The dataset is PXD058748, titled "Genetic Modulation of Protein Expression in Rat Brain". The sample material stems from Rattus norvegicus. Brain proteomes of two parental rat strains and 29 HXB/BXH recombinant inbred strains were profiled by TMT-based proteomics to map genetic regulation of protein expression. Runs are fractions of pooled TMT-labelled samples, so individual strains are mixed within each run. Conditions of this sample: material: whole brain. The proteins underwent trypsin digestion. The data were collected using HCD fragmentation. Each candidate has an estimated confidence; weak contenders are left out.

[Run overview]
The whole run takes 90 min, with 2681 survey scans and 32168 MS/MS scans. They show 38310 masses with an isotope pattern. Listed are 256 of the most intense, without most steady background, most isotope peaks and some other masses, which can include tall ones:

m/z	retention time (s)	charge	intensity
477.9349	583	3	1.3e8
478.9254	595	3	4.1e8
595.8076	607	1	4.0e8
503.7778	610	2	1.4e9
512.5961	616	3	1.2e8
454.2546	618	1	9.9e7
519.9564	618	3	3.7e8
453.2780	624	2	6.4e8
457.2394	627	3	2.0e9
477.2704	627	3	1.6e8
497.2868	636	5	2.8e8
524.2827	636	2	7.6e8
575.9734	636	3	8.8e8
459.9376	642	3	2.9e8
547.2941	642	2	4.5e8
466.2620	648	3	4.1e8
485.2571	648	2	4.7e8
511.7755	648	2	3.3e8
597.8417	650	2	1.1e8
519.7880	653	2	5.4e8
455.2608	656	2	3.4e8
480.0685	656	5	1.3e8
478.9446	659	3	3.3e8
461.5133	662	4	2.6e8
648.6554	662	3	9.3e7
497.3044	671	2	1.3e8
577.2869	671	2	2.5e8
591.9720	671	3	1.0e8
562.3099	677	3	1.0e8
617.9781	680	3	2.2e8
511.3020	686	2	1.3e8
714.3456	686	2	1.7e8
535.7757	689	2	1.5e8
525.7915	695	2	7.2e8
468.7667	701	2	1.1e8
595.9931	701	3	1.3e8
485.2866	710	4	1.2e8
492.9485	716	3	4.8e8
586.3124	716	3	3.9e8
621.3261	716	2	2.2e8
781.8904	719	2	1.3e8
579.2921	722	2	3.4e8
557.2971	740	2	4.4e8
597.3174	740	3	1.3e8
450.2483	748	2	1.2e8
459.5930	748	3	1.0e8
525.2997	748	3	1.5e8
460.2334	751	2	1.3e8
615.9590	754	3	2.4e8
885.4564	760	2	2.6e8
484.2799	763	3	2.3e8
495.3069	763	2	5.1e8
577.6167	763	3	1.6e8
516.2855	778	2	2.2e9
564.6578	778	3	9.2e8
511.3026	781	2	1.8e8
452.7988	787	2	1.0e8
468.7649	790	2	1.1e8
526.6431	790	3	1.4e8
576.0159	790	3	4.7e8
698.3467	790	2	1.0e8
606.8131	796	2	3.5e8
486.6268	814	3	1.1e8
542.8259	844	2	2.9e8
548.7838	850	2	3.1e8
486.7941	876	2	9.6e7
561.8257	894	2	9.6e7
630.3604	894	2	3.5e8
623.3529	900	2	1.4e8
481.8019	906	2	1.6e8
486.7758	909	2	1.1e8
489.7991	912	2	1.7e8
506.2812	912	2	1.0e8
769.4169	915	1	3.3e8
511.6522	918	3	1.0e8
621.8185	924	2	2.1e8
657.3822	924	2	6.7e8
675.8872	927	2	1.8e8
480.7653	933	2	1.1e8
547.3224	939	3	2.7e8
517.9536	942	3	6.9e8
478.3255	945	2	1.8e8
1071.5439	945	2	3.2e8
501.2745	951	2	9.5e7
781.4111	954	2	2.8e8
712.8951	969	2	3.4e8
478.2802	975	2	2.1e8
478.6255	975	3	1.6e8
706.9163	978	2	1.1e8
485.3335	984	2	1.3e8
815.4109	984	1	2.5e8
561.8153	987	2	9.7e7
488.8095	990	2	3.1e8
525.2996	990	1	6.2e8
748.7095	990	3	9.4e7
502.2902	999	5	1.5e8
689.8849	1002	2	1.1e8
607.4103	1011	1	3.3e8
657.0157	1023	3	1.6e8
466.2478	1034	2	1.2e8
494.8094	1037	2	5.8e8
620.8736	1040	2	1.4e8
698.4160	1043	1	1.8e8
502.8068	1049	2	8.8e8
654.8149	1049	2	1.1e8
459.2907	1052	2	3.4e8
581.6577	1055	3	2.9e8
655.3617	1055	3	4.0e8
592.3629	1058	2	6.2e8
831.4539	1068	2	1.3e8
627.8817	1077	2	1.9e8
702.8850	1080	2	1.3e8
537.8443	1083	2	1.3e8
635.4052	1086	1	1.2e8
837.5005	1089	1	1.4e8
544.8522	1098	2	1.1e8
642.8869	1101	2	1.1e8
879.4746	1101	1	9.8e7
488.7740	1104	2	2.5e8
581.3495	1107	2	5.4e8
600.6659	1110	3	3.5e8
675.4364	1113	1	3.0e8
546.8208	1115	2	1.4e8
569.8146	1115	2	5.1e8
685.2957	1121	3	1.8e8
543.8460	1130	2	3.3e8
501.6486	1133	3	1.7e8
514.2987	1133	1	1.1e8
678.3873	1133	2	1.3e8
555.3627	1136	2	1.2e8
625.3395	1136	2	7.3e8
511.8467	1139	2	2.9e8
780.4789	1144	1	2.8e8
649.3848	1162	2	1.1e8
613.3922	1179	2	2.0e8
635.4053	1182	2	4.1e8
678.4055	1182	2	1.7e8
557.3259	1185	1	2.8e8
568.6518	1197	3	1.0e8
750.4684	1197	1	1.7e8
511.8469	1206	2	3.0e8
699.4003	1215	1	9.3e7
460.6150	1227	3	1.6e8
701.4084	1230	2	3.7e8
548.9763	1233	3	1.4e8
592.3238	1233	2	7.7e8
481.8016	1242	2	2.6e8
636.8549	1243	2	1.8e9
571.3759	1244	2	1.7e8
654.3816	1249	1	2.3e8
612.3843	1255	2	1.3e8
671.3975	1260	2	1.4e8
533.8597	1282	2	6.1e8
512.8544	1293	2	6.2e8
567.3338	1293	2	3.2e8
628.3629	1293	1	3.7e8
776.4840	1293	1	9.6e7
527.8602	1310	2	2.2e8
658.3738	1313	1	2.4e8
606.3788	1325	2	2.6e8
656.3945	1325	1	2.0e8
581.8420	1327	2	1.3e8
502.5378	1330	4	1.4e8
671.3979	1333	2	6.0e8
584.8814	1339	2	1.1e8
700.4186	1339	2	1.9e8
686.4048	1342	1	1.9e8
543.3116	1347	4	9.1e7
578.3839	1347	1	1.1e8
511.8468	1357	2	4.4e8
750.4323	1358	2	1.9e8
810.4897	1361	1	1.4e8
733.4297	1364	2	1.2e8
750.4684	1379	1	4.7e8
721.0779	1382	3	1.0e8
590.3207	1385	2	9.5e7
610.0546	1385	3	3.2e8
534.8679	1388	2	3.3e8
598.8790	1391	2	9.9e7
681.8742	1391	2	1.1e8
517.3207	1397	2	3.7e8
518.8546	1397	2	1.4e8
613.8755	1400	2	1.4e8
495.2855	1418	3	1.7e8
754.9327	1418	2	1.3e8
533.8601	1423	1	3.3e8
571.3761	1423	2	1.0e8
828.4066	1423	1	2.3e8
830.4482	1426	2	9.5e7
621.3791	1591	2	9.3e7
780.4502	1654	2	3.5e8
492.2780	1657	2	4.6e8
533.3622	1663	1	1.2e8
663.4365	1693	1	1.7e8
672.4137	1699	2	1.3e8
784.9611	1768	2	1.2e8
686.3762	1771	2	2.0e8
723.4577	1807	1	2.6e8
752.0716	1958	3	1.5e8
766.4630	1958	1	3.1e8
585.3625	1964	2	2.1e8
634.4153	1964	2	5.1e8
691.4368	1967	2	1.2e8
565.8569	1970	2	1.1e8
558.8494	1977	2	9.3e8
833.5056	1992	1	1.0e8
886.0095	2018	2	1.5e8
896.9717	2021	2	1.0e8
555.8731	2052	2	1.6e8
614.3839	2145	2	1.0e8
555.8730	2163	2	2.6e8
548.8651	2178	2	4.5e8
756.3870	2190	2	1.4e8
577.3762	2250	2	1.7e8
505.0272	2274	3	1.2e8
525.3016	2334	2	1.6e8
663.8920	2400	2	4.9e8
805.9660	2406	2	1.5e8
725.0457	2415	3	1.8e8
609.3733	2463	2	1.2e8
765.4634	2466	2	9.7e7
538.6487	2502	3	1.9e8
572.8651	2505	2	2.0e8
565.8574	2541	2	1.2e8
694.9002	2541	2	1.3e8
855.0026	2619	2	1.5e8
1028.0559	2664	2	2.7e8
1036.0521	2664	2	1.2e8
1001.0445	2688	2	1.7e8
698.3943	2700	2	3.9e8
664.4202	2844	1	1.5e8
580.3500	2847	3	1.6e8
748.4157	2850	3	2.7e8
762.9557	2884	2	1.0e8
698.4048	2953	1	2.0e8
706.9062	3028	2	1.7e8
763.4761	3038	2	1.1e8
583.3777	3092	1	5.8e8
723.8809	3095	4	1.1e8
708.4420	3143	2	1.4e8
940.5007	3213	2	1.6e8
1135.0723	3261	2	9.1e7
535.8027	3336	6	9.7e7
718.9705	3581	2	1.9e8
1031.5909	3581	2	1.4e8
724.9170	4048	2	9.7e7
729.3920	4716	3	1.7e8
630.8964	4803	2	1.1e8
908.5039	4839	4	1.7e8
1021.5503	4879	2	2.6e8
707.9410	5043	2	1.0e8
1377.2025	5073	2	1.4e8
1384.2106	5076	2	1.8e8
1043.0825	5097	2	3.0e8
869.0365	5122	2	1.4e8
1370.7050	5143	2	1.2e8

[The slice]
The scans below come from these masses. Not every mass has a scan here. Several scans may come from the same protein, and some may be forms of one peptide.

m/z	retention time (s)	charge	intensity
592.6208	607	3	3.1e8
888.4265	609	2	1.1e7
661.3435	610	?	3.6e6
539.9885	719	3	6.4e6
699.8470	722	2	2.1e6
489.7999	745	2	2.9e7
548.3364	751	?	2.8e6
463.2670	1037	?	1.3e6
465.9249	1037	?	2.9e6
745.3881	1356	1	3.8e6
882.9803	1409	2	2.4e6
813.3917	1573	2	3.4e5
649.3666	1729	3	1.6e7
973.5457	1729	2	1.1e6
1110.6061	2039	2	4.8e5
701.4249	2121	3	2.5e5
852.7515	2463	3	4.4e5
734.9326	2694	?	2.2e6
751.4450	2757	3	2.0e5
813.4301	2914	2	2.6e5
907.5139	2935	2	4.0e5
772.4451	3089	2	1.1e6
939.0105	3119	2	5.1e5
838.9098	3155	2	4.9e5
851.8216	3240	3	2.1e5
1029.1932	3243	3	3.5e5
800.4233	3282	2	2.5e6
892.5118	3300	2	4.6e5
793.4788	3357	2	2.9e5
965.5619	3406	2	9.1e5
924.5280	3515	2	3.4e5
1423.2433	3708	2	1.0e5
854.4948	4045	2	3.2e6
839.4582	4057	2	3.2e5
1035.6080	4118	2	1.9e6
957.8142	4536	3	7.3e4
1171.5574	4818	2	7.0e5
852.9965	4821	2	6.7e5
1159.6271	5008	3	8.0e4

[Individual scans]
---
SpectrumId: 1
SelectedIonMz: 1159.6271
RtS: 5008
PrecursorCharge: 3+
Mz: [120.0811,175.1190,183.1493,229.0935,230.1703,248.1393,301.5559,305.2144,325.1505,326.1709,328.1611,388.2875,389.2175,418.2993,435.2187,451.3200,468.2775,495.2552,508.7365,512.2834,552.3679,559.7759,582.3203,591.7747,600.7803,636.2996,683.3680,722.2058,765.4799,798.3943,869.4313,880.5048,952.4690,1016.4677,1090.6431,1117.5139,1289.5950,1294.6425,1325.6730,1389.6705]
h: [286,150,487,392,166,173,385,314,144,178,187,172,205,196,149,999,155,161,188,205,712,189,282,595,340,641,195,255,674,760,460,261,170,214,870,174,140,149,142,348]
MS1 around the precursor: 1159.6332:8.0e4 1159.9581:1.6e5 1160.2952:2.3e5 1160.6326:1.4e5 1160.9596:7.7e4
Peptide: [TMTpro]-YNTDAM[Oxidation]TTAVALNNVQFLVPIDGGVTK[TMTpro] - 99%
Annotated peaks:
immonium F: 120.08
int(NN): 229.09
cleaved tag: 305.21
int(PID): 326.17
int(NNV): 328.16
int(QFL): 389.22
y1: 451.32
b1: 468.28
y2: 552.37
b2: 582.32
b3: 683.37
y5: 765.48
b4: 798.39
b5: 869.43
y6: 880.50
b6-CH4SO: 952.47
b6: 1016.47
y8: 1090.64
b7: 1117.51
b9: 1289.60

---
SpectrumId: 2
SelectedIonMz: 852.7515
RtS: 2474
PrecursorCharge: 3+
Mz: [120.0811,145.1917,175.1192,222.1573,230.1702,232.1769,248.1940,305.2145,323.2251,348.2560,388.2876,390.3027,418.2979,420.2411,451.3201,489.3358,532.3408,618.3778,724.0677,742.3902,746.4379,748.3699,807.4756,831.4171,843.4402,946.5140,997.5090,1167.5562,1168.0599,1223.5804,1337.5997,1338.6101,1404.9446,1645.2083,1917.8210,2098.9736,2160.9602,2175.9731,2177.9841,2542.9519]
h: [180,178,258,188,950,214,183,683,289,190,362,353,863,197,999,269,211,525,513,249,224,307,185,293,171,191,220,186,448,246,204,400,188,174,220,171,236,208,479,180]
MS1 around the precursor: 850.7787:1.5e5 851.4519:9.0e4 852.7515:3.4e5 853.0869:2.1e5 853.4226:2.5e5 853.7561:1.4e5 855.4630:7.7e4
Peptide: [TMTpro]-LAEQAERYDDM[Oxidation]ATC[Carbamidomethyl]MK[TMTpro] - 99%
Annotated peaks:
cleaved tag: 305.21
a1: 390.30
b1: 418.30
y1: 451.32
b2: 489.34
b3: 618.38
y3: 742.39
b4: 746.44
b10 2+: 748.37
parent-CH4SO 3+: 831.42
y4: 843.44
b6: 946.51
y6-CH4SO: 997.51

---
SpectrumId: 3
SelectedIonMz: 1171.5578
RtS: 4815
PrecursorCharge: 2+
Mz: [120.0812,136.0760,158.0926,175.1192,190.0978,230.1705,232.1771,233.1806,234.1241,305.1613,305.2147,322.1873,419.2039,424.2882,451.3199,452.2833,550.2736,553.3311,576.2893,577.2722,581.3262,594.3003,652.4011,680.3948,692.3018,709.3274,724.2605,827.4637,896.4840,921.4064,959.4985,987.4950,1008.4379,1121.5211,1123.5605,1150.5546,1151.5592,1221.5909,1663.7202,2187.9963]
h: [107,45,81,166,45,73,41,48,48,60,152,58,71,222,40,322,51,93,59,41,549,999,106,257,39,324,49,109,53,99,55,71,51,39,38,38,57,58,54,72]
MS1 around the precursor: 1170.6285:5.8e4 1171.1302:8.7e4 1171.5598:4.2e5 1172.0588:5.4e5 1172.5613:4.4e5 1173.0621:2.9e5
Peptide: [TMTpro]-FEVFC[Carbamidomethyl]YALSPDDGTNFR - 99%
Annotated peaks:
immonium F: 120.08
immonium Y: 136.08
y1-NH3: 158.09
y1: 175.12
y2-NH3: 305.16
cleaved tag: 305.21
y2: 322.19
y3-NH3: 419.20
a1: 424.29
b1: 452.28
a2: 553.33
y5-H2O: 576.29
y5-NH3: 577.27
b2: 581.33
y5: 594.30
a3: 652.40
b3: 680.39
y6-NH3: 692.30
y6: 709.33
b4: 827.46
y8: 921.41
a5: 959.50
b5: 987.50
y9: 1008.44
y10: 1121.52
b6: 1150.55
b7: 1221.59

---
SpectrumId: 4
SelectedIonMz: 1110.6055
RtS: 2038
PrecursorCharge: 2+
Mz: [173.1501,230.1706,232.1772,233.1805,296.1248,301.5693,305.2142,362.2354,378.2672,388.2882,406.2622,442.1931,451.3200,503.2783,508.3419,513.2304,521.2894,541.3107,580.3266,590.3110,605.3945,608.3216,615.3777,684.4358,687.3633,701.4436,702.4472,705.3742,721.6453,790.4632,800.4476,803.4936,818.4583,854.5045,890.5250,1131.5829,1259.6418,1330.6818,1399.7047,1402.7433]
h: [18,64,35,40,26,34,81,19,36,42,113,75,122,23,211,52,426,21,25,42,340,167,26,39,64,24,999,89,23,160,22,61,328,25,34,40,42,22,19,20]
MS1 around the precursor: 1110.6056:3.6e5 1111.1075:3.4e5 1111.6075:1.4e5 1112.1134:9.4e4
Peptide: [TMTpro]-TDSPLPSEQASTPPGK[TMTpro] - 99%
Annotated peaks:
cleaved tag: 305.21
a1: 378.27
b1: 406.26
int(PSEQ): 442.19
y1: 451.32
b2-H2O: 503.28
y2: 508.34
int(PSEQA): 513.23
b2: 521.29
a3: 580.33
b3-H2O: 590.31
y3: 605.39
b3: 608.32
y4-H2O: 684.44
b4-H2O: 687.36
y4: 702.45
b4: 705.37
a5: 790.46
b5-H2O: 800.45
y5: 803.49
b5: 818.46
y6: 890.53
b8: 1131.58
b9: 1259.64
b10: 1330.68
b11-H2O: 1399.70
y11: 1402.74

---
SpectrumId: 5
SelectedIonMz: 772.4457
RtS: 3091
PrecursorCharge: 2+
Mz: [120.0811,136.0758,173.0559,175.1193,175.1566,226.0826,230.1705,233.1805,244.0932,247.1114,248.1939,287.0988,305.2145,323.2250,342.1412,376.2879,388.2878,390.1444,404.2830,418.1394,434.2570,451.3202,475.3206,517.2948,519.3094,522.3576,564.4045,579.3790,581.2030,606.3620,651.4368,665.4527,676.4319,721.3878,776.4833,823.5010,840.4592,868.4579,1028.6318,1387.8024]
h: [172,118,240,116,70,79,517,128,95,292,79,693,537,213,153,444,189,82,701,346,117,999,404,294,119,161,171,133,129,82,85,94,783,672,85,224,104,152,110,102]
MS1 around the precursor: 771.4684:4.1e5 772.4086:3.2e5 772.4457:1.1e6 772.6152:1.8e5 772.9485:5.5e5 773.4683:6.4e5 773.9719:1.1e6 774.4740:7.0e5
Peptide: [TMTpro]-VAMDFPGAK[TMTpro] - 99%
Annotated peaks:
immonium F: 120.08
cleaved tag: 305.21
a1: 376.29
b1: 404.28
y1: 451.32
b2: 475.32
y2: 522.36
y3: 579.38
b3: 606.36
y4: 676.43
b4: 721.39
y5: 823.50
a5: 840.46
b5: 868.46

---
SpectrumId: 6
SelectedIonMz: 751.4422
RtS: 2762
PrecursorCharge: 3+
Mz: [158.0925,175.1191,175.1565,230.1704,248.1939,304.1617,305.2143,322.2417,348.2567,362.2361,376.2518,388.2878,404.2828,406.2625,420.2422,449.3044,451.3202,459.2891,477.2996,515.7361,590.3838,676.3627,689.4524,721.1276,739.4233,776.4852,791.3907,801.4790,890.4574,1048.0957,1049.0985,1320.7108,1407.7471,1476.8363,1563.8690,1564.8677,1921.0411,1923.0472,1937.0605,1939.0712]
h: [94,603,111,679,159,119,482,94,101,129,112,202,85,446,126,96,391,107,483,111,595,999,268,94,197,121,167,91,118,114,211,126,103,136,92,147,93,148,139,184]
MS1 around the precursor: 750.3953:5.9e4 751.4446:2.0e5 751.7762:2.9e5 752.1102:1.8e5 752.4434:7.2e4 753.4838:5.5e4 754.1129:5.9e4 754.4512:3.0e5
Peptide: [TMTpro]-TALVSPGK[TMTpro]VDLTASER - 99%
Annotated peaks:
y1-NH3: 158.09
y1: 175.12
y2: 304.16
cleaved tag: 305.21
b1: 406.26
a2: 449.30
b2-H2O: 459.29
b2: 477.30
b3: 590.38
y6: 676.36
b4: 689.45
b5: 776.49
y7: 791.39
int(PGK[TMTpro]VD): 801.48
y8: 890.46
y11: 1476.84
y12: 1563.87
y12 M+1: 1564.87

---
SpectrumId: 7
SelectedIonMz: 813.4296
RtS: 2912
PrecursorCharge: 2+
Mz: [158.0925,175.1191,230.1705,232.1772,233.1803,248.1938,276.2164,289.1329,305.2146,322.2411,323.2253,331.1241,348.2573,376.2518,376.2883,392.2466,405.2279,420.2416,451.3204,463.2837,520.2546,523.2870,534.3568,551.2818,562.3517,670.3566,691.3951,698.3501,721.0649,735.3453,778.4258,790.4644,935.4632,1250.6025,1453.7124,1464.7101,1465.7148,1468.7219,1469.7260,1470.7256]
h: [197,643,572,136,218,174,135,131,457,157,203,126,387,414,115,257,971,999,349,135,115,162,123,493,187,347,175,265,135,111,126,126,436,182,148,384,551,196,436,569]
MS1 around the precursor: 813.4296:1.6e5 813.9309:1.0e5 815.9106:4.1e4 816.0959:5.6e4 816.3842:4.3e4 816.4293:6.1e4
Peptide: [TMTpro]-ASVESLSQDVMR - 99%
Annotated peaks:
y1-NH3: 158.09
y1: 175.12
y2-NH3: 289.13
cleaved tag: 305.21
int(SQD): 331.12
a1: 348.26
b1: 376.25
y3: 405.23
b2: 463.28
y4: 520.25
a3: 534.36
b3: 562.35
b4: 691.40
y6: 735.35
b5: 778.43
y8: 935.46
y11: 1250.60

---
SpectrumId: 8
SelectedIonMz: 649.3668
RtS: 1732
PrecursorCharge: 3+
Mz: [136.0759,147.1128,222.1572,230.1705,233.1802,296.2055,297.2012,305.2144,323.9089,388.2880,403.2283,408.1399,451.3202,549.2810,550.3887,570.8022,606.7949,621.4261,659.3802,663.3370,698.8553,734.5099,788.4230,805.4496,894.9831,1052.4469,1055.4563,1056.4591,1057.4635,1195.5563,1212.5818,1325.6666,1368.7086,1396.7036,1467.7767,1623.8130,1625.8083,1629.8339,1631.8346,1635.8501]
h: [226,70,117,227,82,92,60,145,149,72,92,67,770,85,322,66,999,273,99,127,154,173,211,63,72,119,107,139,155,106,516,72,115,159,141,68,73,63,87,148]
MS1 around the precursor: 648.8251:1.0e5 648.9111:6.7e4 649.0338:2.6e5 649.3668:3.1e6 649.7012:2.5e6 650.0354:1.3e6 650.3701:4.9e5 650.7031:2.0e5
Peptide: [TMTpro]-SRQEYEDIAVK[TMTpro] - 99%
Annotated peaks:
immonium Y: 136.08
cleaved tag: 305.21
b4 2+: 403.23
int(YED): 408.14
y1: 451.32
b6 2+: 549.28
y2: 550.39
b7 2+: 606.79
y3: 621.43
b3-NH3: 659.38
b8 2+: 663.34
b9 2+: 698.86
y4: 734.51
b4-NH3: 788.42
b4: 805.45
b7-NH3: 1195.56
b7: 1212.58
b8: 1325.67
a9: 1368.71
b9: 1396.70

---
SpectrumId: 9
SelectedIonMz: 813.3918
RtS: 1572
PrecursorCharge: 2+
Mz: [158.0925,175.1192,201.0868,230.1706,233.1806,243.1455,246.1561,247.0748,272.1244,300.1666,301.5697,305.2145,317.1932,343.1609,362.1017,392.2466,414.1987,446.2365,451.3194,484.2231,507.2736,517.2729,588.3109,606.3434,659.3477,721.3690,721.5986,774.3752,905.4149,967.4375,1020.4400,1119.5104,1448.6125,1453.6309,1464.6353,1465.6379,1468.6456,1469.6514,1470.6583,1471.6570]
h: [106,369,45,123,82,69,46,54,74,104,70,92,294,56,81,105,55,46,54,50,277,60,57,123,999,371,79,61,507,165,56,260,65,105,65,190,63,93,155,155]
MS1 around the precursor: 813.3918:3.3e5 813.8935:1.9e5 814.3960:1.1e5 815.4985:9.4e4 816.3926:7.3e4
Peptide: [TMTpro]-SDVDMDAAAEAAR - 99%
Annotated peaks:
y1-NH3: 158.09
y1: 175.12
int(AE): 201.09
y2: 246.16
int(DM): 247.07
int(AAE): 272.12
y3-NH3: 300.17
cleaved tag: 305.21
y3: 317.19
int(AAAE): 343.16
int(DMD): 362.10
b1: 392.25
y4: 446.24
b2: 507.27
y5: 517.27
y6: 588.31
b3: 606.34
y7: 659.35
b4: 721.37
y8: 774.38
y9: 905.41
b6: 967.44
y10: 1020.44
y11: 1119.51

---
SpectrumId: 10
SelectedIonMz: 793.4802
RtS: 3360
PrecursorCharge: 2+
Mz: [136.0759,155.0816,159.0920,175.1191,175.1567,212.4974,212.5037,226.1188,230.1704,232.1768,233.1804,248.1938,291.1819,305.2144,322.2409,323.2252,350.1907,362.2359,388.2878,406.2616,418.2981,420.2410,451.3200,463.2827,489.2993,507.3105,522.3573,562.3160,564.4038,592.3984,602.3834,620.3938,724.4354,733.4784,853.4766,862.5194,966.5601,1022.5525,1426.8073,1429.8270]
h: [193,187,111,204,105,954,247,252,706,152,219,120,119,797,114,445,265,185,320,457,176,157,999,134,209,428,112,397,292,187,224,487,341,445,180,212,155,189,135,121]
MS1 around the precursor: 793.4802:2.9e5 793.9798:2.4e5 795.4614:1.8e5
Peptide: [TMTpro]-TTIIEC[Carbamidomethyl]LK[TMTpro] - 99%
Annotated peaks:
cleaved tag: 305.21
b1: 406.26
y1: 451.32
b2-H2O: 489.30
b2: 507.31
y2: 564.40
a3: 592.40
b3-H2O: 602.38
b3: 620.39
y3: 724.44
b4: 733.48
y4: 853.48
b5: 862.52
y5: 966.56
b6: 1022.55

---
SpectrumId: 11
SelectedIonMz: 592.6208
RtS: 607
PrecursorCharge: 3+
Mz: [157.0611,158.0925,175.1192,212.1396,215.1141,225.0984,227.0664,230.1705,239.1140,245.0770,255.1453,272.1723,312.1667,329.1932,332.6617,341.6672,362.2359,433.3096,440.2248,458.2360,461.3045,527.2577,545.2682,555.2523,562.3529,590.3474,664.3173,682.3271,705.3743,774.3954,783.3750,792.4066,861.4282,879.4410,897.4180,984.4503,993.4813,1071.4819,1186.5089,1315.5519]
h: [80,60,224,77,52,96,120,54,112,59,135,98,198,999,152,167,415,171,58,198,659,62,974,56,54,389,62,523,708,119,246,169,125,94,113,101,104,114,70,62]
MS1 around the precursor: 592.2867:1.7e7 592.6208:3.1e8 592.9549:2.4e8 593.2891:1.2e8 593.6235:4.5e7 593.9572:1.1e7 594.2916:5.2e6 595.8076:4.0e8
Peptide: [TMTpro]-GVEDSSNTHSEGPR - 99%
Annotated peaks:
y1-NH3: 158.09
y1: 175.12
int(HS): 225.10
int(ED-H2O): 227.07
int(TH): 239.11
int(ED): 245.08
y2-NH3: 255.15
y2: 272.17
y3-NH3: 312.17
y3: 329.19
y6-H2O 2+: 332.66
y6 2+: 341.67
b1: 362.24
a2: 433.31
y4-H2O: 440.22
y4: 458.24
b2: 461.30
y5-H2O: 527.26
y5: 545.27
a3: 562.35
b3: 590.35
y6-H2O: 664.32
y6: 682.33
b4: 705.37
b5-H2O: 774.40
y7: 783.38
b5: 792.41
b6-H2O: 861.43
b6: 879.44
y8: 897.42
y9: 984.45
b7: 993.48
y10: 1071.48
y11: 1186.51
y12: 1315.55

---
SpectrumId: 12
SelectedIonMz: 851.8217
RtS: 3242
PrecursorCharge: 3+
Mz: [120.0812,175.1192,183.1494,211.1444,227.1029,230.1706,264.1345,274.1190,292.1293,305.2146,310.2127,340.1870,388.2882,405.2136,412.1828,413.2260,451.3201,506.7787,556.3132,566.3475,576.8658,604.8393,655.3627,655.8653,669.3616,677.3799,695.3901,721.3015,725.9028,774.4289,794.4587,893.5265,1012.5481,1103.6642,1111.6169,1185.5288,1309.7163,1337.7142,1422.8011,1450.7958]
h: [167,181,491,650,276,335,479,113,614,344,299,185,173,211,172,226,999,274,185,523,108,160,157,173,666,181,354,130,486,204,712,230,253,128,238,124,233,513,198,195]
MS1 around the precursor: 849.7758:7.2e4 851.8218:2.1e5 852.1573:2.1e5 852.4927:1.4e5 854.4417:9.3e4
Peptide: [TMTpro]-GHRVEEVPELPLVVEDK[TMTpro] - 99%
Annotated peaks:
int(LP-CO): 183.15
int(LP): 211.14
int(PE): 227.10
cleaved tag: 305.21
int(PLV): 310.21
int(PEL): 340.19
y1: 451.32
b6 2+: 506.78
b7 2+: 556.31
y2: 566.35
b8 2+: 604.84
b9 2+: 669.36
y3-H2O: 677.38
y3: 695.39
b10 2+: 725.90
b11 2+: 774.43
y4: 794.46
y5: 893.53
b6: 1012.55
y7: 1103.66
b7: 1111.62
a9: 1309.72
b9: 1337.71
a10: 1422.80
b10: 1450.80

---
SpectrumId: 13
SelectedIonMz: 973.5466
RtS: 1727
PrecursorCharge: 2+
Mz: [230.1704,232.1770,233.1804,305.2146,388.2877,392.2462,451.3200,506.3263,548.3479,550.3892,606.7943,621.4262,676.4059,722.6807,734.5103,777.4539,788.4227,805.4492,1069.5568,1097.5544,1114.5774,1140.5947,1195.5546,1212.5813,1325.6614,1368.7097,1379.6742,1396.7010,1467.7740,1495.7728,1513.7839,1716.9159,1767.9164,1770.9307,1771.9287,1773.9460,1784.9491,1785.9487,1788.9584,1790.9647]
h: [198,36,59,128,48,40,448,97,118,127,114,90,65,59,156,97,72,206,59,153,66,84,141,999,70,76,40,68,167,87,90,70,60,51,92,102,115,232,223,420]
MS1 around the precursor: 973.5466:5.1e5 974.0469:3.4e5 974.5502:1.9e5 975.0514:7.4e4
The same neutral mass as scan 8, in a different charge state and at about the same time. Recurring here: scan 8's b7, b7 2+, b8, b9, y1, y2, y3 and y4.
Peptide: [TMTpro]-SRQEYEDIAVK[TMTpro] - 99%
Annotated peaks:
cleaved tag: 305.21
b1: 392.25
y1: 451.32
b2: 548.35
y2: 550.39
b7 2+: 606.79
y3: 621.43
b3: 676.41
y4: 734.51
a4: 777.45
b4-NH3: 788.42
b4: 805.45
a6: 1069.56
b6: 1097.55
b7-NH3: 1195.55
b7: 1212.58
b8: 1325.66
a9: 1368.71
b9-NH3: 1379.67
b9: 1396.70
a10: 1467.77
b10: 1495.77

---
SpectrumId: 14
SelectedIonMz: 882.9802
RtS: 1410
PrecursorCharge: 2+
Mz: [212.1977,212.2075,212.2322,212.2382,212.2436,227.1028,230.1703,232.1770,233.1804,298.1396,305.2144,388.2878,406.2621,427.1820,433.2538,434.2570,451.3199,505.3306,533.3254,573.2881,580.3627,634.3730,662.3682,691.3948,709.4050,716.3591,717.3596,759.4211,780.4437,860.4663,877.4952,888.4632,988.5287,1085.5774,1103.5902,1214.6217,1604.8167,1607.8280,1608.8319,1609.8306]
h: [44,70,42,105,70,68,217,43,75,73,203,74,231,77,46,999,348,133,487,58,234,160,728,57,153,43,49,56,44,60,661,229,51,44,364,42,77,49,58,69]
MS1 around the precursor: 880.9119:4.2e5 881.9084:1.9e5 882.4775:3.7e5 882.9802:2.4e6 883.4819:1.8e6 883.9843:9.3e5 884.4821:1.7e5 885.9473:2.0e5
Peptide: [TMTpro]-EVEPEPAEEK[TMTpro] - 99%
Annotated peaks:
int(EP): 227.10
int(EPA): 298.14
cleaved tag: 305.21
a1: 406.26
int(EPAE): 427.18
b1: 434.26
y1: 451.32
a2: 505.33
b2: 533.33
y2: 580.36
a3: 634.37
b3: 662.37
y3-H2O: 691.39
y3: 709.41
b4: 759.42
y4: 780.44
y5-NH3: 860.47
y5: 877.50
b5: 888.46
y6-H2O: 988.53
y7-H2O: 1085.58
y7: 1103.59
y8-H2O: 1214.62

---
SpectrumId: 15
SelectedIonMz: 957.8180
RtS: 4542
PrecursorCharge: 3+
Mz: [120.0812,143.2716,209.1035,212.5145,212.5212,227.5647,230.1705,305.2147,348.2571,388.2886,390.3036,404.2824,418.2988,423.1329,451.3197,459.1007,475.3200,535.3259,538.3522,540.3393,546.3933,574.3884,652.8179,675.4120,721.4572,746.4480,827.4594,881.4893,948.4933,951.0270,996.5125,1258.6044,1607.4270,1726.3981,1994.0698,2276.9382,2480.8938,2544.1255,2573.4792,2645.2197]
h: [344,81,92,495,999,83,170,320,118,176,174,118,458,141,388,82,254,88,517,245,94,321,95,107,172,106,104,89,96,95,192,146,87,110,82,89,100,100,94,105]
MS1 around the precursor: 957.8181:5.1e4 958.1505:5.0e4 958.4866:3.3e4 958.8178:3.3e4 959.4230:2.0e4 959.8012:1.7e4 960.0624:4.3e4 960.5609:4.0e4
Peptide: [TMTpro]-IGVFC[Carbamidomethyl]DFDGGQLSFYDAHSK[TMTpro] - 99%
Annotated peaks:
immonium F: 120.08
int(AH): 209.10
cleaved tag: 305.21
a1: 390.30
b1: 418.30
int(FC[Carbamidomethyl]D): 423.13
y1: 451.32
b2: 475.32
y2: 538.35
a3: 546.39
b3: 574.39
y3: 675.41
b4: 721.46
y4: 746.45
b5: 881.49
b6: 996.51
b8: 1258.60

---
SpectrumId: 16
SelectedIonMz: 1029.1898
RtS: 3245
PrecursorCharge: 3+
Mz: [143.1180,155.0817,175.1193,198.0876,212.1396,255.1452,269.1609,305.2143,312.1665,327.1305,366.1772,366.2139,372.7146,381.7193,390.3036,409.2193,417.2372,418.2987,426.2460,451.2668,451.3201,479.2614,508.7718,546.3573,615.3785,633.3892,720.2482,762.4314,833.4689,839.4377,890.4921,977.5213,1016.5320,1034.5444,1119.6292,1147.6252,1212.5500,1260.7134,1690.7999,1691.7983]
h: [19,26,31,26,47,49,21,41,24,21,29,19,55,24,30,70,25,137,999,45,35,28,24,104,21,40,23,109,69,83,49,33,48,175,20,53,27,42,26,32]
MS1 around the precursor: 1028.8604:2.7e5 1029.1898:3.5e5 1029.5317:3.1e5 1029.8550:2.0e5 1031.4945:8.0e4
Peptide: [TMTpro]-LQSEAGSGILAPAGM[Oxidation]GLEEDGLQDPGPR - 99%
Annotated peaks:
int(PG): 155.08
y1: 175.12
y2-NH3: 255.15
cleaved tag: 305.21
y3-NH3: 312.17
a1: 390.30
y4-NH3: 409.22
b1: 418.30
y4: 426.25
b2: 546.36
b3-H2O: 615.38
b3: 633.39
b4: 762.43
b5: 833.47
y8: 839.44
b6: 890.49
b7: 977.52
b8-H2O: 1016.53
b8: 1034.54
a9: 1119.63
b9: 1147.63
y11: 1212.55
b10: 1260.71
y17-CH4SO: 1690.80
y17-CH4SO M+1: 1691.80

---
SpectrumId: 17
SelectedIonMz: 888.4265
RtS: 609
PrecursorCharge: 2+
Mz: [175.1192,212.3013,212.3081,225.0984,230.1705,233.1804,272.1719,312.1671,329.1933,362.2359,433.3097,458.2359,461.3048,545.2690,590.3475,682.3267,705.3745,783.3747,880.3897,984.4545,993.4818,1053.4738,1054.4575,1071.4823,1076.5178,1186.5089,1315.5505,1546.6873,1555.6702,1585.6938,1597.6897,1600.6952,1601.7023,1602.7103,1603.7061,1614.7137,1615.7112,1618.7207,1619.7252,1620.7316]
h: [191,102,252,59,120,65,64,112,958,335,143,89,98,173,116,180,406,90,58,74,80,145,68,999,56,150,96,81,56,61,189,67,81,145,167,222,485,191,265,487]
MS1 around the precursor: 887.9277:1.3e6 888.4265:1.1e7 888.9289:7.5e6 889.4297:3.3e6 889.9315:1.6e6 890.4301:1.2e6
The same neutral mass as scan 11, in a different charge state and at about the same time. Recurring here: that scan's y4, y5, y6, y7, y9, y10, y11 and y12.
Peptide: [TMTpro]-GVEDSSNTHSEGPR - 99%
Annotated peaks:
y1: 175.12
int(HS): 225.10
y2: 272.17
y3-NH3: 312.17
y3: 329.19
b1: 362.24
a2: 433.31
y4: 458.24
b2: 461.30
y5: 545.27
b3: 590.35
y6: 682.33
b4: 705.37
y7: 783.37
y8-NH3: 880.39
y9: 984.45
b7: 993.48
y10-H2O: 1053.47
y10-NH3: 1054.46
y10: 1071.48
b8-H2O: 1076.52
y11: 1186.51
y12: 1315.55

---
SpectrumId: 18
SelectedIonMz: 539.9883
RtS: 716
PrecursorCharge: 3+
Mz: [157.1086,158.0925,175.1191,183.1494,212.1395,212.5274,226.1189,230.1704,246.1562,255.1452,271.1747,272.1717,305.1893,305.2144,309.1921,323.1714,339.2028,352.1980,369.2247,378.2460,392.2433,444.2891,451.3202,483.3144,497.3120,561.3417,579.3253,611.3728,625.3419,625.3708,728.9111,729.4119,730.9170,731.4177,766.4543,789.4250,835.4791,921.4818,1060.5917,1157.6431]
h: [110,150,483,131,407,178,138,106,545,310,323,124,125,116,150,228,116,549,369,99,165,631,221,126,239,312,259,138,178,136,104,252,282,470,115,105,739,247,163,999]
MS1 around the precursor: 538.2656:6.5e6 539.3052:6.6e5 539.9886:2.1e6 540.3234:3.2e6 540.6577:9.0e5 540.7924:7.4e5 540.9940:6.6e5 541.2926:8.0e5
Peptide: [TMTpro]-RPPQPIQQPPR - 99%
Annotated peaks:
y1-H2O: 157.11
y1-NH3: 158.09
y1: 175.12
int(PQ): 226.12
y2-NH3: 255.15
b2-NH3 2+: 271.17
y2: 272.17
cleaved tag: 305.21
int(PPQ): 323.17
int(QPI): 339.20
y3-NH3: 352.20
y3: 369.22
b4 2+: 392.24
b6 2+: 497.31
b7 2+: 561.34
y10 2+: 579.33
y5: 625.34
b8 2+: 625.37
b4-NH3: 766.45
y7: 835.48
y9: 1060.59
y10: 1157.64

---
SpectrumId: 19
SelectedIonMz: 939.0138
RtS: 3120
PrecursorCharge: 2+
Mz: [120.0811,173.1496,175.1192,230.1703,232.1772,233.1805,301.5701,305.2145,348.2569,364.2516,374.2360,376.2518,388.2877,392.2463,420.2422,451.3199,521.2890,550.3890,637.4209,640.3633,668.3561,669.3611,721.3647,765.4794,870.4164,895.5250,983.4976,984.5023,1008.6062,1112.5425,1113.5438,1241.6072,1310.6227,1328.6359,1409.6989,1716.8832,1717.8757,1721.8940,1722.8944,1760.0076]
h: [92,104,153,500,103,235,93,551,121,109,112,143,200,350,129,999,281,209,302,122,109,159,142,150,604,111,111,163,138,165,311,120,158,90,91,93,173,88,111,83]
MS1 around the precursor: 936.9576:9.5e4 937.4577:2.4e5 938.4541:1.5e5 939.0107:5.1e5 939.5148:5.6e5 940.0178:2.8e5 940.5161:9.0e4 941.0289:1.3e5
Peptide: [TMTpro]-SEFSDLEQSVK[TMTpro] - 99%
Annotated peaks:
immonium F: 120.08
cleaved tag: 305.21
a1: 364.25
b1: 392.25
y1: 451.32
b2: 521.29
y2: 550.39
y3: 637.42
a3: 640.36
b3: 668.36
y4: 765.48
b5: 870.42
b6: 983.50
b7: 1112.54

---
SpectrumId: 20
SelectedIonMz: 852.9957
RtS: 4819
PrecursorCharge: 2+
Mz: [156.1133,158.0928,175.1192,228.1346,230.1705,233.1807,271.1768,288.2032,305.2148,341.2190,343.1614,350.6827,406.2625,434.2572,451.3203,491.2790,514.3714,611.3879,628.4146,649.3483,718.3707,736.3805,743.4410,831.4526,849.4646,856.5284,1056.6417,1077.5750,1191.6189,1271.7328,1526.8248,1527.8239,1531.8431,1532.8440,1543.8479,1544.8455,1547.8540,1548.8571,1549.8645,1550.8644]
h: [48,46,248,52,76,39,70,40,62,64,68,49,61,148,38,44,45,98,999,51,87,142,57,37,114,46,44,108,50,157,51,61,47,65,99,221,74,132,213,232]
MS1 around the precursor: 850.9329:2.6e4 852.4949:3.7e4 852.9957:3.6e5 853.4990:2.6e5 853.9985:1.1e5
Peptide: [TMTpro]-EGGTSILDNLLLR - 99%
Annotated peaks:
y1-NH3: 158.09
y1: 175.12
int(NL): 228.13
y2-NH3: 271.18
y2: 288.20
cleaved tag: 305.21
int(NLL): 341.22
int(LDN): 343.16
a1: 406.26
b1: 434.26
b2: 491.28
y4: 514.37
y5-NH3: 611.39
y5: 628.41
b4: 649.35
b5-H2O: 718.37
b5: 736.38
y6: 743.44
b6-H2O: 831.45
b6: 849.46
y7: 856.53
y9: 1056.64
b8: 1077.58
b9: 1191.62
y12: 1271.73

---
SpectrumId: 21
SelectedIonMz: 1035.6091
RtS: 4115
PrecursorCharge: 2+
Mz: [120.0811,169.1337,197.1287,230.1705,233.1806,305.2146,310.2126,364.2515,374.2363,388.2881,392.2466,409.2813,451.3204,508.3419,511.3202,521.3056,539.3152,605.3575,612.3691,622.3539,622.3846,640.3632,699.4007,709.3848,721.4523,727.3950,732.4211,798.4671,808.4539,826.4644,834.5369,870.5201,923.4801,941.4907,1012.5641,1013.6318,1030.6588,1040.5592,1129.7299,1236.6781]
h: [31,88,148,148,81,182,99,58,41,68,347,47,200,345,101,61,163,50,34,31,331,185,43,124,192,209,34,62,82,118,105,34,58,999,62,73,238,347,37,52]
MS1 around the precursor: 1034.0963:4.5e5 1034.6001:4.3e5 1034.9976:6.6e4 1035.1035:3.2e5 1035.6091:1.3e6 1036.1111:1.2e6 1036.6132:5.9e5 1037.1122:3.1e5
Peptide: [TMTpro]-SFTSVDVPVIVNGK[TMTpro] - 99%
Annotated peaks:
immonium F: 120.08
int(VP-CO): 169.13
int(VP): 197.13
cleaved tag: 305.21
int(PVI): 310.21
a1: 364.25
b1: 392.25
int(VPVI): 409.28
y1: 451.32
y2: 508.34
a2: 511.32
b2-H2O: 521.31
b2: 539.32
y3-NH3: 605.36
a3: 612.37
b3-H2O: 622.35
y3: 622.38
b3: 640.36
a4: 699.40
b4-H2O: 709.38
y4: 721.45
b4: 727.40
a5: 798.47
b5-H2O: 808.45
b5: 826.46
y5: 834.54
b6-H2O: 923.48
b6: 941.49
a7: 1012.56
y7-NH3: 1013.63
y7: 1030.66
b7: 1040.56
y8: 1129.73
b9: 1236.68

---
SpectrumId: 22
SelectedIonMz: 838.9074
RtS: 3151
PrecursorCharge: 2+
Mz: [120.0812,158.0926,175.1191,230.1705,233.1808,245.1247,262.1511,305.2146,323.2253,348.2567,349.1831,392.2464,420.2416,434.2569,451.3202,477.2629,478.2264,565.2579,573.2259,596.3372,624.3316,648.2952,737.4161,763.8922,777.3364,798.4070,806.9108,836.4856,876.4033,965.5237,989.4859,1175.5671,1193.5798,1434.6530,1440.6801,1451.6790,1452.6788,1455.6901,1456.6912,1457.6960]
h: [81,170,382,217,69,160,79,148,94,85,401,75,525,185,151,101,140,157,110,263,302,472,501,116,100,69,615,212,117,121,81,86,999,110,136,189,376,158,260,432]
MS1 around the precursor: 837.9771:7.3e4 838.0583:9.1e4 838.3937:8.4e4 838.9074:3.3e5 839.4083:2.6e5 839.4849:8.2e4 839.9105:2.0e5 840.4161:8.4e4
Peptide: [TMTpro]-DGFLVEM[Oxidation]SESSR - 99%
Annotated peaks:
immonium F: 120.08
y1-NH3: 158.09
y1: 175.12
y2-NH3: 245.12
y2: 262.15
cleaved tag: 305.21
y3: 349.18
a1: 392.25
b1: 420.24
b2: 477.26
y4: 478.23
y5: 565.26
a3: 596.34
b3: 624.33
y6-CH4SO: 648.30
b4: 737.42
y7-CH4SO: 777.34
parent-CH4SO 2+: 806.91
b5: 836.49
y8-CH4SO: 876.40
b6: 965.52
y9-CH4SO: 989.49
y11-CH4SO: 1193.58

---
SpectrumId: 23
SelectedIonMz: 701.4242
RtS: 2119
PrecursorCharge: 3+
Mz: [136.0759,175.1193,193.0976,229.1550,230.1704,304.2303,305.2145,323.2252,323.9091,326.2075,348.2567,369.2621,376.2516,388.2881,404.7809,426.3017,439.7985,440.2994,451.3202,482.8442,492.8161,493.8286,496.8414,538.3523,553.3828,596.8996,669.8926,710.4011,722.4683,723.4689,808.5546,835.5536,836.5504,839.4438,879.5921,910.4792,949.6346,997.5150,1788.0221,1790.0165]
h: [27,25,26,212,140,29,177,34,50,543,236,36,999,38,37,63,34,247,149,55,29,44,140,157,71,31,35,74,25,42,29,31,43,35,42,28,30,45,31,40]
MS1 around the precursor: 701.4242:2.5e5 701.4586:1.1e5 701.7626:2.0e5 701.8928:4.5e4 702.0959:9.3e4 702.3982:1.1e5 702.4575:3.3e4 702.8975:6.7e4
Peptide: [TMTpro]-K[TMTpro]AAIISAEGDSK[TMTpro] - 99%
Annotated peaks:
cleaved tag: 305.21
b1 2+: 369.26
b2 2+: 404.78
b3 2+: 440.30
y1: 451.32
b4 2+: 496.84
y2: 538.35
b5 2+: 553.38
b6 2+: 596.90
y4: 710.40
b2: 808.55
y5: 839.44
b3: 879.59
y6: 910.48
y7: 997.52

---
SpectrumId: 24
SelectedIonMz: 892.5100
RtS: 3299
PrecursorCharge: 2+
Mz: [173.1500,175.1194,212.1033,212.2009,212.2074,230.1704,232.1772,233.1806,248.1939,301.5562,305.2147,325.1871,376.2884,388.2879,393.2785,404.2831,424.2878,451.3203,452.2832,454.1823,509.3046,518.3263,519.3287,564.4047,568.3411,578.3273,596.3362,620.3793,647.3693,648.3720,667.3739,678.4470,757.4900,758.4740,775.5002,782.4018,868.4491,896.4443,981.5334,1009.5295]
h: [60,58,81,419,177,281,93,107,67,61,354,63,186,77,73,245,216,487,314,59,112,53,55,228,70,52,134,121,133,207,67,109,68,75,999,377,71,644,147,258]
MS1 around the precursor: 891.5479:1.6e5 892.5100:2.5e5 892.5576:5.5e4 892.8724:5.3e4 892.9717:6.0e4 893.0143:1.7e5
Peptide: [TMTpro]-FGSADNIPNLK[TMTpro] - 90%
Annotated peaks:
int(PN): 212.10
cleaved tag: 305.21
int(NIP): 325.19
a1: 424.29
y1: 451.32
b1: 452.28
b2: 509.30
y2: 564.40
a3: 568.34
b3-H2O: 578.33
b3: 596.34
b4: 667.37
y3: 678.45
y4-H2O: 757.49
y4-NH3: 758.47
y4: 775.50
b5: 782.40
a6: 868.45
b6: 896.44
a7: 981.53
b7: 1009.53

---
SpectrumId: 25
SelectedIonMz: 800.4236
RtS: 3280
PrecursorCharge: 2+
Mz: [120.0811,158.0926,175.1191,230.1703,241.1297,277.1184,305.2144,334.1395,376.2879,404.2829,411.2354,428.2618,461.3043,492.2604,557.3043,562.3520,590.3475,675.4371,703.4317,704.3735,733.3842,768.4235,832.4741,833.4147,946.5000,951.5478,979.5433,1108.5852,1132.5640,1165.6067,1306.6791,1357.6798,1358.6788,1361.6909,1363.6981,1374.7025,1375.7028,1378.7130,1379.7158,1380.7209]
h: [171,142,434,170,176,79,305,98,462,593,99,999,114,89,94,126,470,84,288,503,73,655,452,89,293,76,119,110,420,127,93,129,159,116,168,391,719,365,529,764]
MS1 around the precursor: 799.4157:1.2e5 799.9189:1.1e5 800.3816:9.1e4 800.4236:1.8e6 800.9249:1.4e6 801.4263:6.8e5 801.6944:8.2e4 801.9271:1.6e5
Peptide: [TMTpro]-VGEIEFEGLM[Oxidation]R - 99%
Annotated peaks:
immonium F: 120.08
y1-NH3: 158.09
y1: 175.12
cleaved tag: 305.21
int(FEG): 334.14
a1: 376.29
b1: 404.28
y4-CH4SO: 428.26
b2: 461.30
y4: 492.26
y5-CH4SO: 557.30
a3: 562.35
b3: 590.35
a4: 675.44
b4: 703.43
y6-CH4SO: 704.37
parent-CH4SO 2+: 768.42
b5: 832.47
y7-CH4SO: 833.41
y8-CH4SO: 946.50
a6: 951.55
b6: 979.54
b7: 1108.59
y10-CH4SO: 1132.56
b8: 1165.61

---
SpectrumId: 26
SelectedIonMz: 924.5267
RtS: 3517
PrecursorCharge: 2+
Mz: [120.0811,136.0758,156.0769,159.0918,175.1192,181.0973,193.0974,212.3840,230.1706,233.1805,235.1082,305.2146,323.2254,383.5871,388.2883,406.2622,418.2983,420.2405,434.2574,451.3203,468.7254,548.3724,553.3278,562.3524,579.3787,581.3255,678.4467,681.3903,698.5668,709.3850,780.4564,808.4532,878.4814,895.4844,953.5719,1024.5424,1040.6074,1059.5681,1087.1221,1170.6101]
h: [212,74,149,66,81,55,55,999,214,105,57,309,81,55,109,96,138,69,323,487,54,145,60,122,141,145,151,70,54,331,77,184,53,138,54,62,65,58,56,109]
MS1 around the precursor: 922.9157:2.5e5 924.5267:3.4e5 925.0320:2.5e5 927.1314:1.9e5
Peptide: [TMTpro]-EFQVSFQVQK[TMTpro] - 99%
Annotated peaks:
immonium F: 120.08
int(SF): 235.11
cleaved tag: 305.21
a1: 406.26
b1: 434.26
y1: 451.32
a2: 553.33
y2-NH3: 562.35
y2: 579.38
b2: 581.33
y3: 678.45
a3: 681.39
b3: 709.39
a4: 780.46
b4: 808.45
b5: 895.48
y5: 953.57
b6-H2O: 1024.54
y6: 1040.61
b7: 1170.61

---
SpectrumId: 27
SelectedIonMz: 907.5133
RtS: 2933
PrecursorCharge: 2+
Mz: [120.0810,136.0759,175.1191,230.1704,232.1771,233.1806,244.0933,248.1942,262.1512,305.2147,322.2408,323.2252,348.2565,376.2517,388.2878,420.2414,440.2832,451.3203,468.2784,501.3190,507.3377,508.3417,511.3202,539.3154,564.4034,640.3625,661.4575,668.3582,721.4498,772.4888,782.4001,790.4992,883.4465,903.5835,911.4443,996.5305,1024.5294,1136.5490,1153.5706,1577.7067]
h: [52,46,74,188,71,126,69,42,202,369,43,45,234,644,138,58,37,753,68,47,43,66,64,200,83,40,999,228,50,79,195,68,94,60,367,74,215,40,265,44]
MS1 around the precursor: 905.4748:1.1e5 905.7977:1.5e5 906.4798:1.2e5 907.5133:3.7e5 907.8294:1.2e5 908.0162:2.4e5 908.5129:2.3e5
Peptide: [TMTpro]-AYENELEPLK[TMTpro] - 99%
Annotated peaks:
immonium Y: 136.08
int(EN): 244.09
cleaved tag: 305.21
a1: 348.26
b1: 376.25
y1: 451.32
a2: 511.32
b2: 539.32
y2: 564.40
a3: 640.36
y3: 661.46
b3: 668.36
y4-H2O: 772.49
b4: 782.40
y4: 790.50
a5: 883.45
y5: 903.58
b5: 911.44
a6: 996.53
b6: 1024.53
b7-NH3: 1136.55
b7: 1153.57

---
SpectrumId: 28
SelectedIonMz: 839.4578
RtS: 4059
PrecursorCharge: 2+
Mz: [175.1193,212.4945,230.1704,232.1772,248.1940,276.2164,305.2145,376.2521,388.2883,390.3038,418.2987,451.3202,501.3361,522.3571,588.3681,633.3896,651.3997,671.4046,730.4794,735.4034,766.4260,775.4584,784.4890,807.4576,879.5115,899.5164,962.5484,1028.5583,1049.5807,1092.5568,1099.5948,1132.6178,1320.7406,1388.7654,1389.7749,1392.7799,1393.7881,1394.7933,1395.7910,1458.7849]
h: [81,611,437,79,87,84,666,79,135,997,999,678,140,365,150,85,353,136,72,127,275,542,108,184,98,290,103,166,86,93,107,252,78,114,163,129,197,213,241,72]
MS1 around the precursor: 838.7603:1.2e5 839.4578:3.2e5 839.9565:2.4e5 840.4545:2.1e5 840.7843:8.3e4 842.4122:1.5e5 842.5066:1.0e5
Peptide: [TMTpro]-IM[Oxidation]SM[Oxidation]IDEAK[TMTpro] - 99%
Annotated peaks:
cleaved tag: 305.21
a1: 390.30
b1: 418.30
y1: 451.32
b2-CH4SO: 501.34
y2: 522.36
b3-CH4SO: 588.37
y3-H2O: 633.39
y3: 651.40
b4-CH4SO: 735.40
y4: 766.43
parent-CH4SO 2+: 807.46
y5: 879.51
y6-CH4SO: 962.55
y7-CH4SO: 1049.58
b7-CH4SO: 1092.56

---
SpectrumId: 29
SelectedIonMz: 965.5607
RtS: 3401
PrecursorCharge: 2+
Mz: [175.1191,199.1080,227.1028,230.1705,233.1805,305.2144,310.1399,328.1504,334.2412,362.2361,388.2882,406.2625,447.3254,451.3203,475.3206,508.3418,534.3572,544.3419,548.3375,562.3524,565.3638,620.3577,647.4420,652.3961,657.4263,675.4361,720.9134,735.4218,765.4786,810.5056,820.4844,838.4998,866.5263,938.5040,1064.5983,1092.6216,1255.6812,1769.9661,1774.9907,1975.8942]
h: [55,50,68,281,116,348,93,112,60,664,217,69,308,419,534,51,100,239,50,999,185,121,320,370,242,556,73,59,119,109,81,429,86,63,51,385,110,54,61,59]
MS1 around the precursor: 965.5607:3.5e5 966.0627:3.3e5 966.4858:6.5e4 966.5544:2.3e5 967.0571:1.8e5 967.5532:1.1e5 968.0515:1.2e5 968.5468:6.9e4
Peptide: [TMTpro]-GISIYPETLSNK[TMTpro] - 99%
Annotated peaks:
int(PE-CO): 199.11
int(PE): 227.10
cleaved tag: 305.21
int(PET-H2O): 310.14
int(PET): 328.15
a1: 334.24
b1: 362.24
a2: 447.33
y1: 451.32
b2: 475.32
a3: 534.36
b3-H2O: 544.34
y2-NH3: 548.34
b3: 562.35
y2: 565.36
a4: 647.44
y3: 652.40
b4-H2O: 657.43
b4: 675.44
y4: 765.48
a5: 810.51
b5-H2O: 820.48
b5: 838.50
y5: 866.53
b7: 1064.60
y7: 1092.62
y8: 1255.68

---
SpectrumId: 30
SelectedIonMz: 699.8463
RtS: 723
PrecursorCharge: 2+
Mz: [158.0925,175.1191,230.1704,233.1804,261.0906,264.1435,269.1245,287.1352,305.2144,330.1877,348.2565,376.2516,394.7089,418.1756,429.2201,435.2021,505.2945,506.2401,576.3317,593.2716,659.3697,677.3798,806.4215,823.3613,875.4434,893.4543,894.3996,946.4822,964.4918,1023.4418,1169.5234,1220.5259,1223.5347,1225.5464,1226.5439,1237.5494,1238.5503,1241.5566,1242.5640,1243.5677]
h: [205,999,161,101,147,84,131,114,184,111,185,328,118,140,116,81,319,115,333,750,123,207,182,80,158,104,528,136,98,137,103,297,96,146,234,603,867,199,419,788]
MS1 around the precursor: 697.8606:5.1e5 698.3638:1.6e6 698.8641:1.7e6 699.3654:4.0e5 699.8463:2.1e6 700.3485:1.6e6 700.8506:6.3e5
Peptide: [TMTpro]-AEATESAMER - 99%
Annotated peaks:
y1-NH3: 158.09
y1: 175.12
int(ME): 261.09
y2-NH3: 287.14
cleaved tag: 305.21
a1: 348.26
b1: 376.25
y3-NH3: 418.18
y3: 435.20
b2: 505.29
y4: 506.24
b3: 576.33
y5: 593.27
b4-H2O: 659.37
b4: 677.38
b5: 806.42
y7: 823.36
b6-H2O: 875.44
b6: 893.45
y8: 894.40
b7-H2O: 946.48
b7: 964.49
y9: 1023.44

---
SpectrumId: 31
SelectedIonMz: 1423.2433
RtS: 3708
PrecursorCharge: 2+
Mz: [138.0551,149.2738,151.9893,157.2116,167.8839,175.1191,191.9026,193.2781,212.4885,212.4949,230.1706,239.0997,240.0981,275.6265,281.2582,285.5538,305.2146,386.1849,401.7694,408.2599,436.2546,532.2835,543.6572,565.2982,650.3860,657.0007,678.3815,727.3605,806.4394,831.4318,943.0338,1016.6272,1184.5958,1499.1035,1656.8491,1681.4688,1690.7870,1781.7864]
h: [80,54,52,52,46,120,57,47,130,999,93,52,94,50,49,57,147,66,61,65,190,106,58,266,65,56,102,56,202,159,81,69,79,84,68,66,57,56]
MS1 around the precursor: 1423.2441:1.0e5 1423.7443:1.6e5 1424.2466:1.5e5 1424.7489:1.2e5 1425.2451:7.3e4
Peptide: [TMTpro]-MELQQQQQQVVQLEGLENATAR - 90%
Annotated peaks:
y1: 175.12
cleaved tag: 305.21
a1: 408.26
b1: 436.25
y5: 532.28
b2: 565.30
a3: 650.39
b3: 678.38
b4: 806.44
y8: 831.43
y11-NH3: 1184.60

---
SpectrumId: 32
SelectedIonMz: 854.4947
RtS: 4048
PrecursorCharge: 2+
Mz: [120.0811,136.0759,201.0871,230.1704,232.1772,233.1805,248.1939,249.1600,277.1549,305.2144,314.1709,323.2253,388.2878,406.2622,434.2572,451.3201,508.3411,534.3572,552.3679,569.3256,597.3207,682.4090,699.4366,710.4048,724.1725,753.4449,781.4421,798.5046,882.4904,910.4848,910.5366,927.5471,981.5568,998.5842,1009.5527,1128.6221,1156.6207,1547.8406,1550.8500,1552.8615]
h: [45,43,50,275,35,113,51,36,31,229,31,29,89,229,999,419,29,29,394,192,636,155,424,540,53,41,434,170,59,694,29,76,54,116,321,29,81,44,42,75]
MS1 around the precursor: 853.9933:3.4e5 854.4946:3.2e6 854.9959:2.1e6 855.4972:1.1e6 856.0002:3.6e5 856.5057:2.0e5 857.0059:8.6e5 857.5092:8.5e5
Peptide: [TMTpro]-EYLAEVFTK[TMTpro] - 99%
Annotated peaks:
immonium F: 120.08
immonium Y: 136.08
int(AE): 201.09
int(YL-CO): 249.16
int(YL): 277.15
cleaved tag: 305.21
int(LAE): 314.17
a1: 406.26
b1: 434.26
y1: 451.32
y2-H2O: 534.36
y2: 552.37
a2: 569.33
b2: 597.32
a3: 682.41
y3: 699.44
b3: 710.40
a4: 753.44
b4: 781.44
y4: 798.50
a5: 882.49
b5: 910.48
y5: 927.55
y6-NH3: 981.56
y6: 998.58
b6: 1009.55
a7: 1128.62
b7: 1156.62

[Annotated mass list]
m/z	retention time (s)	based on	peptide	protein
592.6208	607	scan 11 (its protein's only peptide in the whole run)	[TMTpro]-GVEDSSNTHSEGPR	Prrt2 (rests on one peptide)
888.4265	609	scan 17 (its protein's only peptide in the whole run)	[TMTpro]-GVEDSSNTHSEGPR	Prrt2 (rests on one peptide)
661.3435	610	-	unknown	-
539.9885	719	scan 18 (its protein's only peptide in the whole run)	[TMTpro]-RPPQPIQQPPR	Adam10 (rests on one peptide)
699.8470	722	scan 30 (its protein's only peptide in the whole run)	[TMTpro]-AEATESAMER	Hnrnpa2b1 (rests on one peptide)
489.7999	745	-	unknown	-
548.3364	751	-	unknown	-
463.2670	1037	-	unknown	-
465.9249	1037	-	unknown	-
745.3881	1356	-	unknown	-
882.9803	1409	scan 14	[TMTpro]-EVEPEPAEEK[TMTpro]	Eif2s2
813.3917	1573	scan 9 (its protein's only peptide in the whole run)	[TMTpro]-SDVDMDAAAEAAR	Arhgef11 (rests on one peptide)
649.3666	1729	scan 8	[TMTpro]-SRQEYEDIAVK[TMTpro]	Ogt
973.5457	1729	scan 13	[TMTpro]-SRQEYEDIAVK[TMTpro]	Ogt
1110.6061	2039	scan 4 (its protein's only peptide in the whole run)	[TMTpro]-TDSPLPSEQASTPPGK[TMTpro]	Tmem115 (rests on one peptide)
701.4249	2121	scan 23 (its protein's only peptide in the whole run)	[TMTpro]-K[TMTpro]AAIISAEGDSK[TMTpro]	Phb1 (rests on one peptide)
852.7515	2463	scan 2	[TMTpro]-LAEQAERYDDM[Oxidation]ATC[Carbamidomethyl]MK[TMTpro]	Ywhaq
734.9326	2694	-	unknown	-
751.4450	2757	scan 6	[TMTpro]-TALVSPGK[TMTpro]VDLTASER	Gprin1
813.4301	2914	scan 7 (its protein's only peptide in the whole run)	[TMTpro]-ASVESLSQDVMR	Vps52 (rests on one peptide)
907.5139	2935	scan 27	[TMTpro]-AYENELEPLK[TMTpro]	Rad50
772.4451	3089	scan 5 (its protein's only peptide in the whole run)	[TMTpro]-VAMDFPGAK[TMTpro]	Amt (rests on one peptide)
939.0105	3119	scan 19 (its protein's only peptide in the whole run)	[TMTpro]-SEFSDLEQSVK[TMTpro]	Sema4d (rests on one peptide)
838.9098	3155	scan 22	[TMTpro]-DGFLVEM[Oxidation]SESSR	Abr
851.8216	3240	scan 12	[TMTpro]-GHRVEEVPELPLVVEDK[TMTpro]	Rpl4-ps1
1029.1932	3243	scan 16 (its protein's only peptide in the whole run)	[TMTpro]-LQSEAGSGILAPAGM[Oxidation]GLEEDGLQDPGPR	Rab11fip5 (rests on one peptide)
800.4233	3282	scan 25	[TMTpro]-VGEIEFEGLM[Oxidation]R	Add3
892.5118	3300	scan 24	[TMTpro]-FGSADNIPNLK[TMTpro]	Tmcc1
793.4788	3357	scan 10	[TMTpro]-TTIIEC[Carbamidomethyl]LK[TMTpro]	Rad50
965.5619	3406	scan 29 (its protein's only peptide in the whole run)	[TMTpro]-GISIYPETLSNK[TMTpro]	Syt11 (rests on one peptide)
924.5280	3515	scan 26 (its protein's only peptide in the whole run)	[TMTpro]-EFQVSFQVQK[TMTpro]	Plcl2 (rests on one peptide)
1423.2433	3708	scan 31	[TMTpro]-MELQQQQQQVVQLEGLENATAR	Tmcc1
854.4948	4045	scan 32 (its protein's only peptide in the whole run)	[TMTpro]-EYLAEVFTK[TMTpro]	Dmac2l (rests on one peptide)
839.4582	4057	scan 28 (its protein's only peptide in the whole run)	[TMTpro]-IM[Oxidation]SM[Oxidation]IDEAK[TMTpro]	Apoa1 (rests on one peptide)
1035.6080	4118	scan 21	[TMTpro]-SFTSVDVPVIVNGK[TMTpro]	Add3
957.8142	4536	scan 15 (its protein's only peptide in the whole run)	[TMTpro]-IGVFC[Carbamidomethyl]DFDGGQLSFYDAHSK[TMTpro]	Fsd1l (rests on one peptide)
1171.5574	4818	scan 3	[TMTpro]-FEVFC[Carbamidomethyl]YALSPDDGTNFR	Ogt
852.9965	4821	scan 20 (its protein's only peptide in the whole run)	[TMTpro]-EGGTSILDNLLLR	Npr2 (rests on one peptide)
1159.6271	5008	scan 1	[TMTpro]-YNTDAM[Oxidation]TTAVALNNVQFLVPIDGGVTK[TMTpro]	Sgip1

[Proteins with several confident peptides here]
- Scans 3, 8 and 13: 2 peptides of UDP-N-acetylglucosamine--peptide N-acetylglucosaminyltransferase 110 kDa subunit (Ogt, P56558). These scans cover residues 576-592 and 962-972 of its 1036 residues.
- Scans 10 and 27: 2 peptides of DNA repair protein RAD50 (Rad50, Q9JIL8). These scans cover residues 43-50 and 243-252 of its 1312 residues.
- Scans 21 and 25: 2 peptides of Gamma-adducin (Add3, Q62847). These scans cover residues 366-376 and 618-631 of its 705 residues.
- Scans 24 and 31: 2 peptides of Transmembrane and coiled-coil domain family 1 (Tmcc1, D3ZH14). These scans cover residues 420-430 and 602-623 of its 693 residues.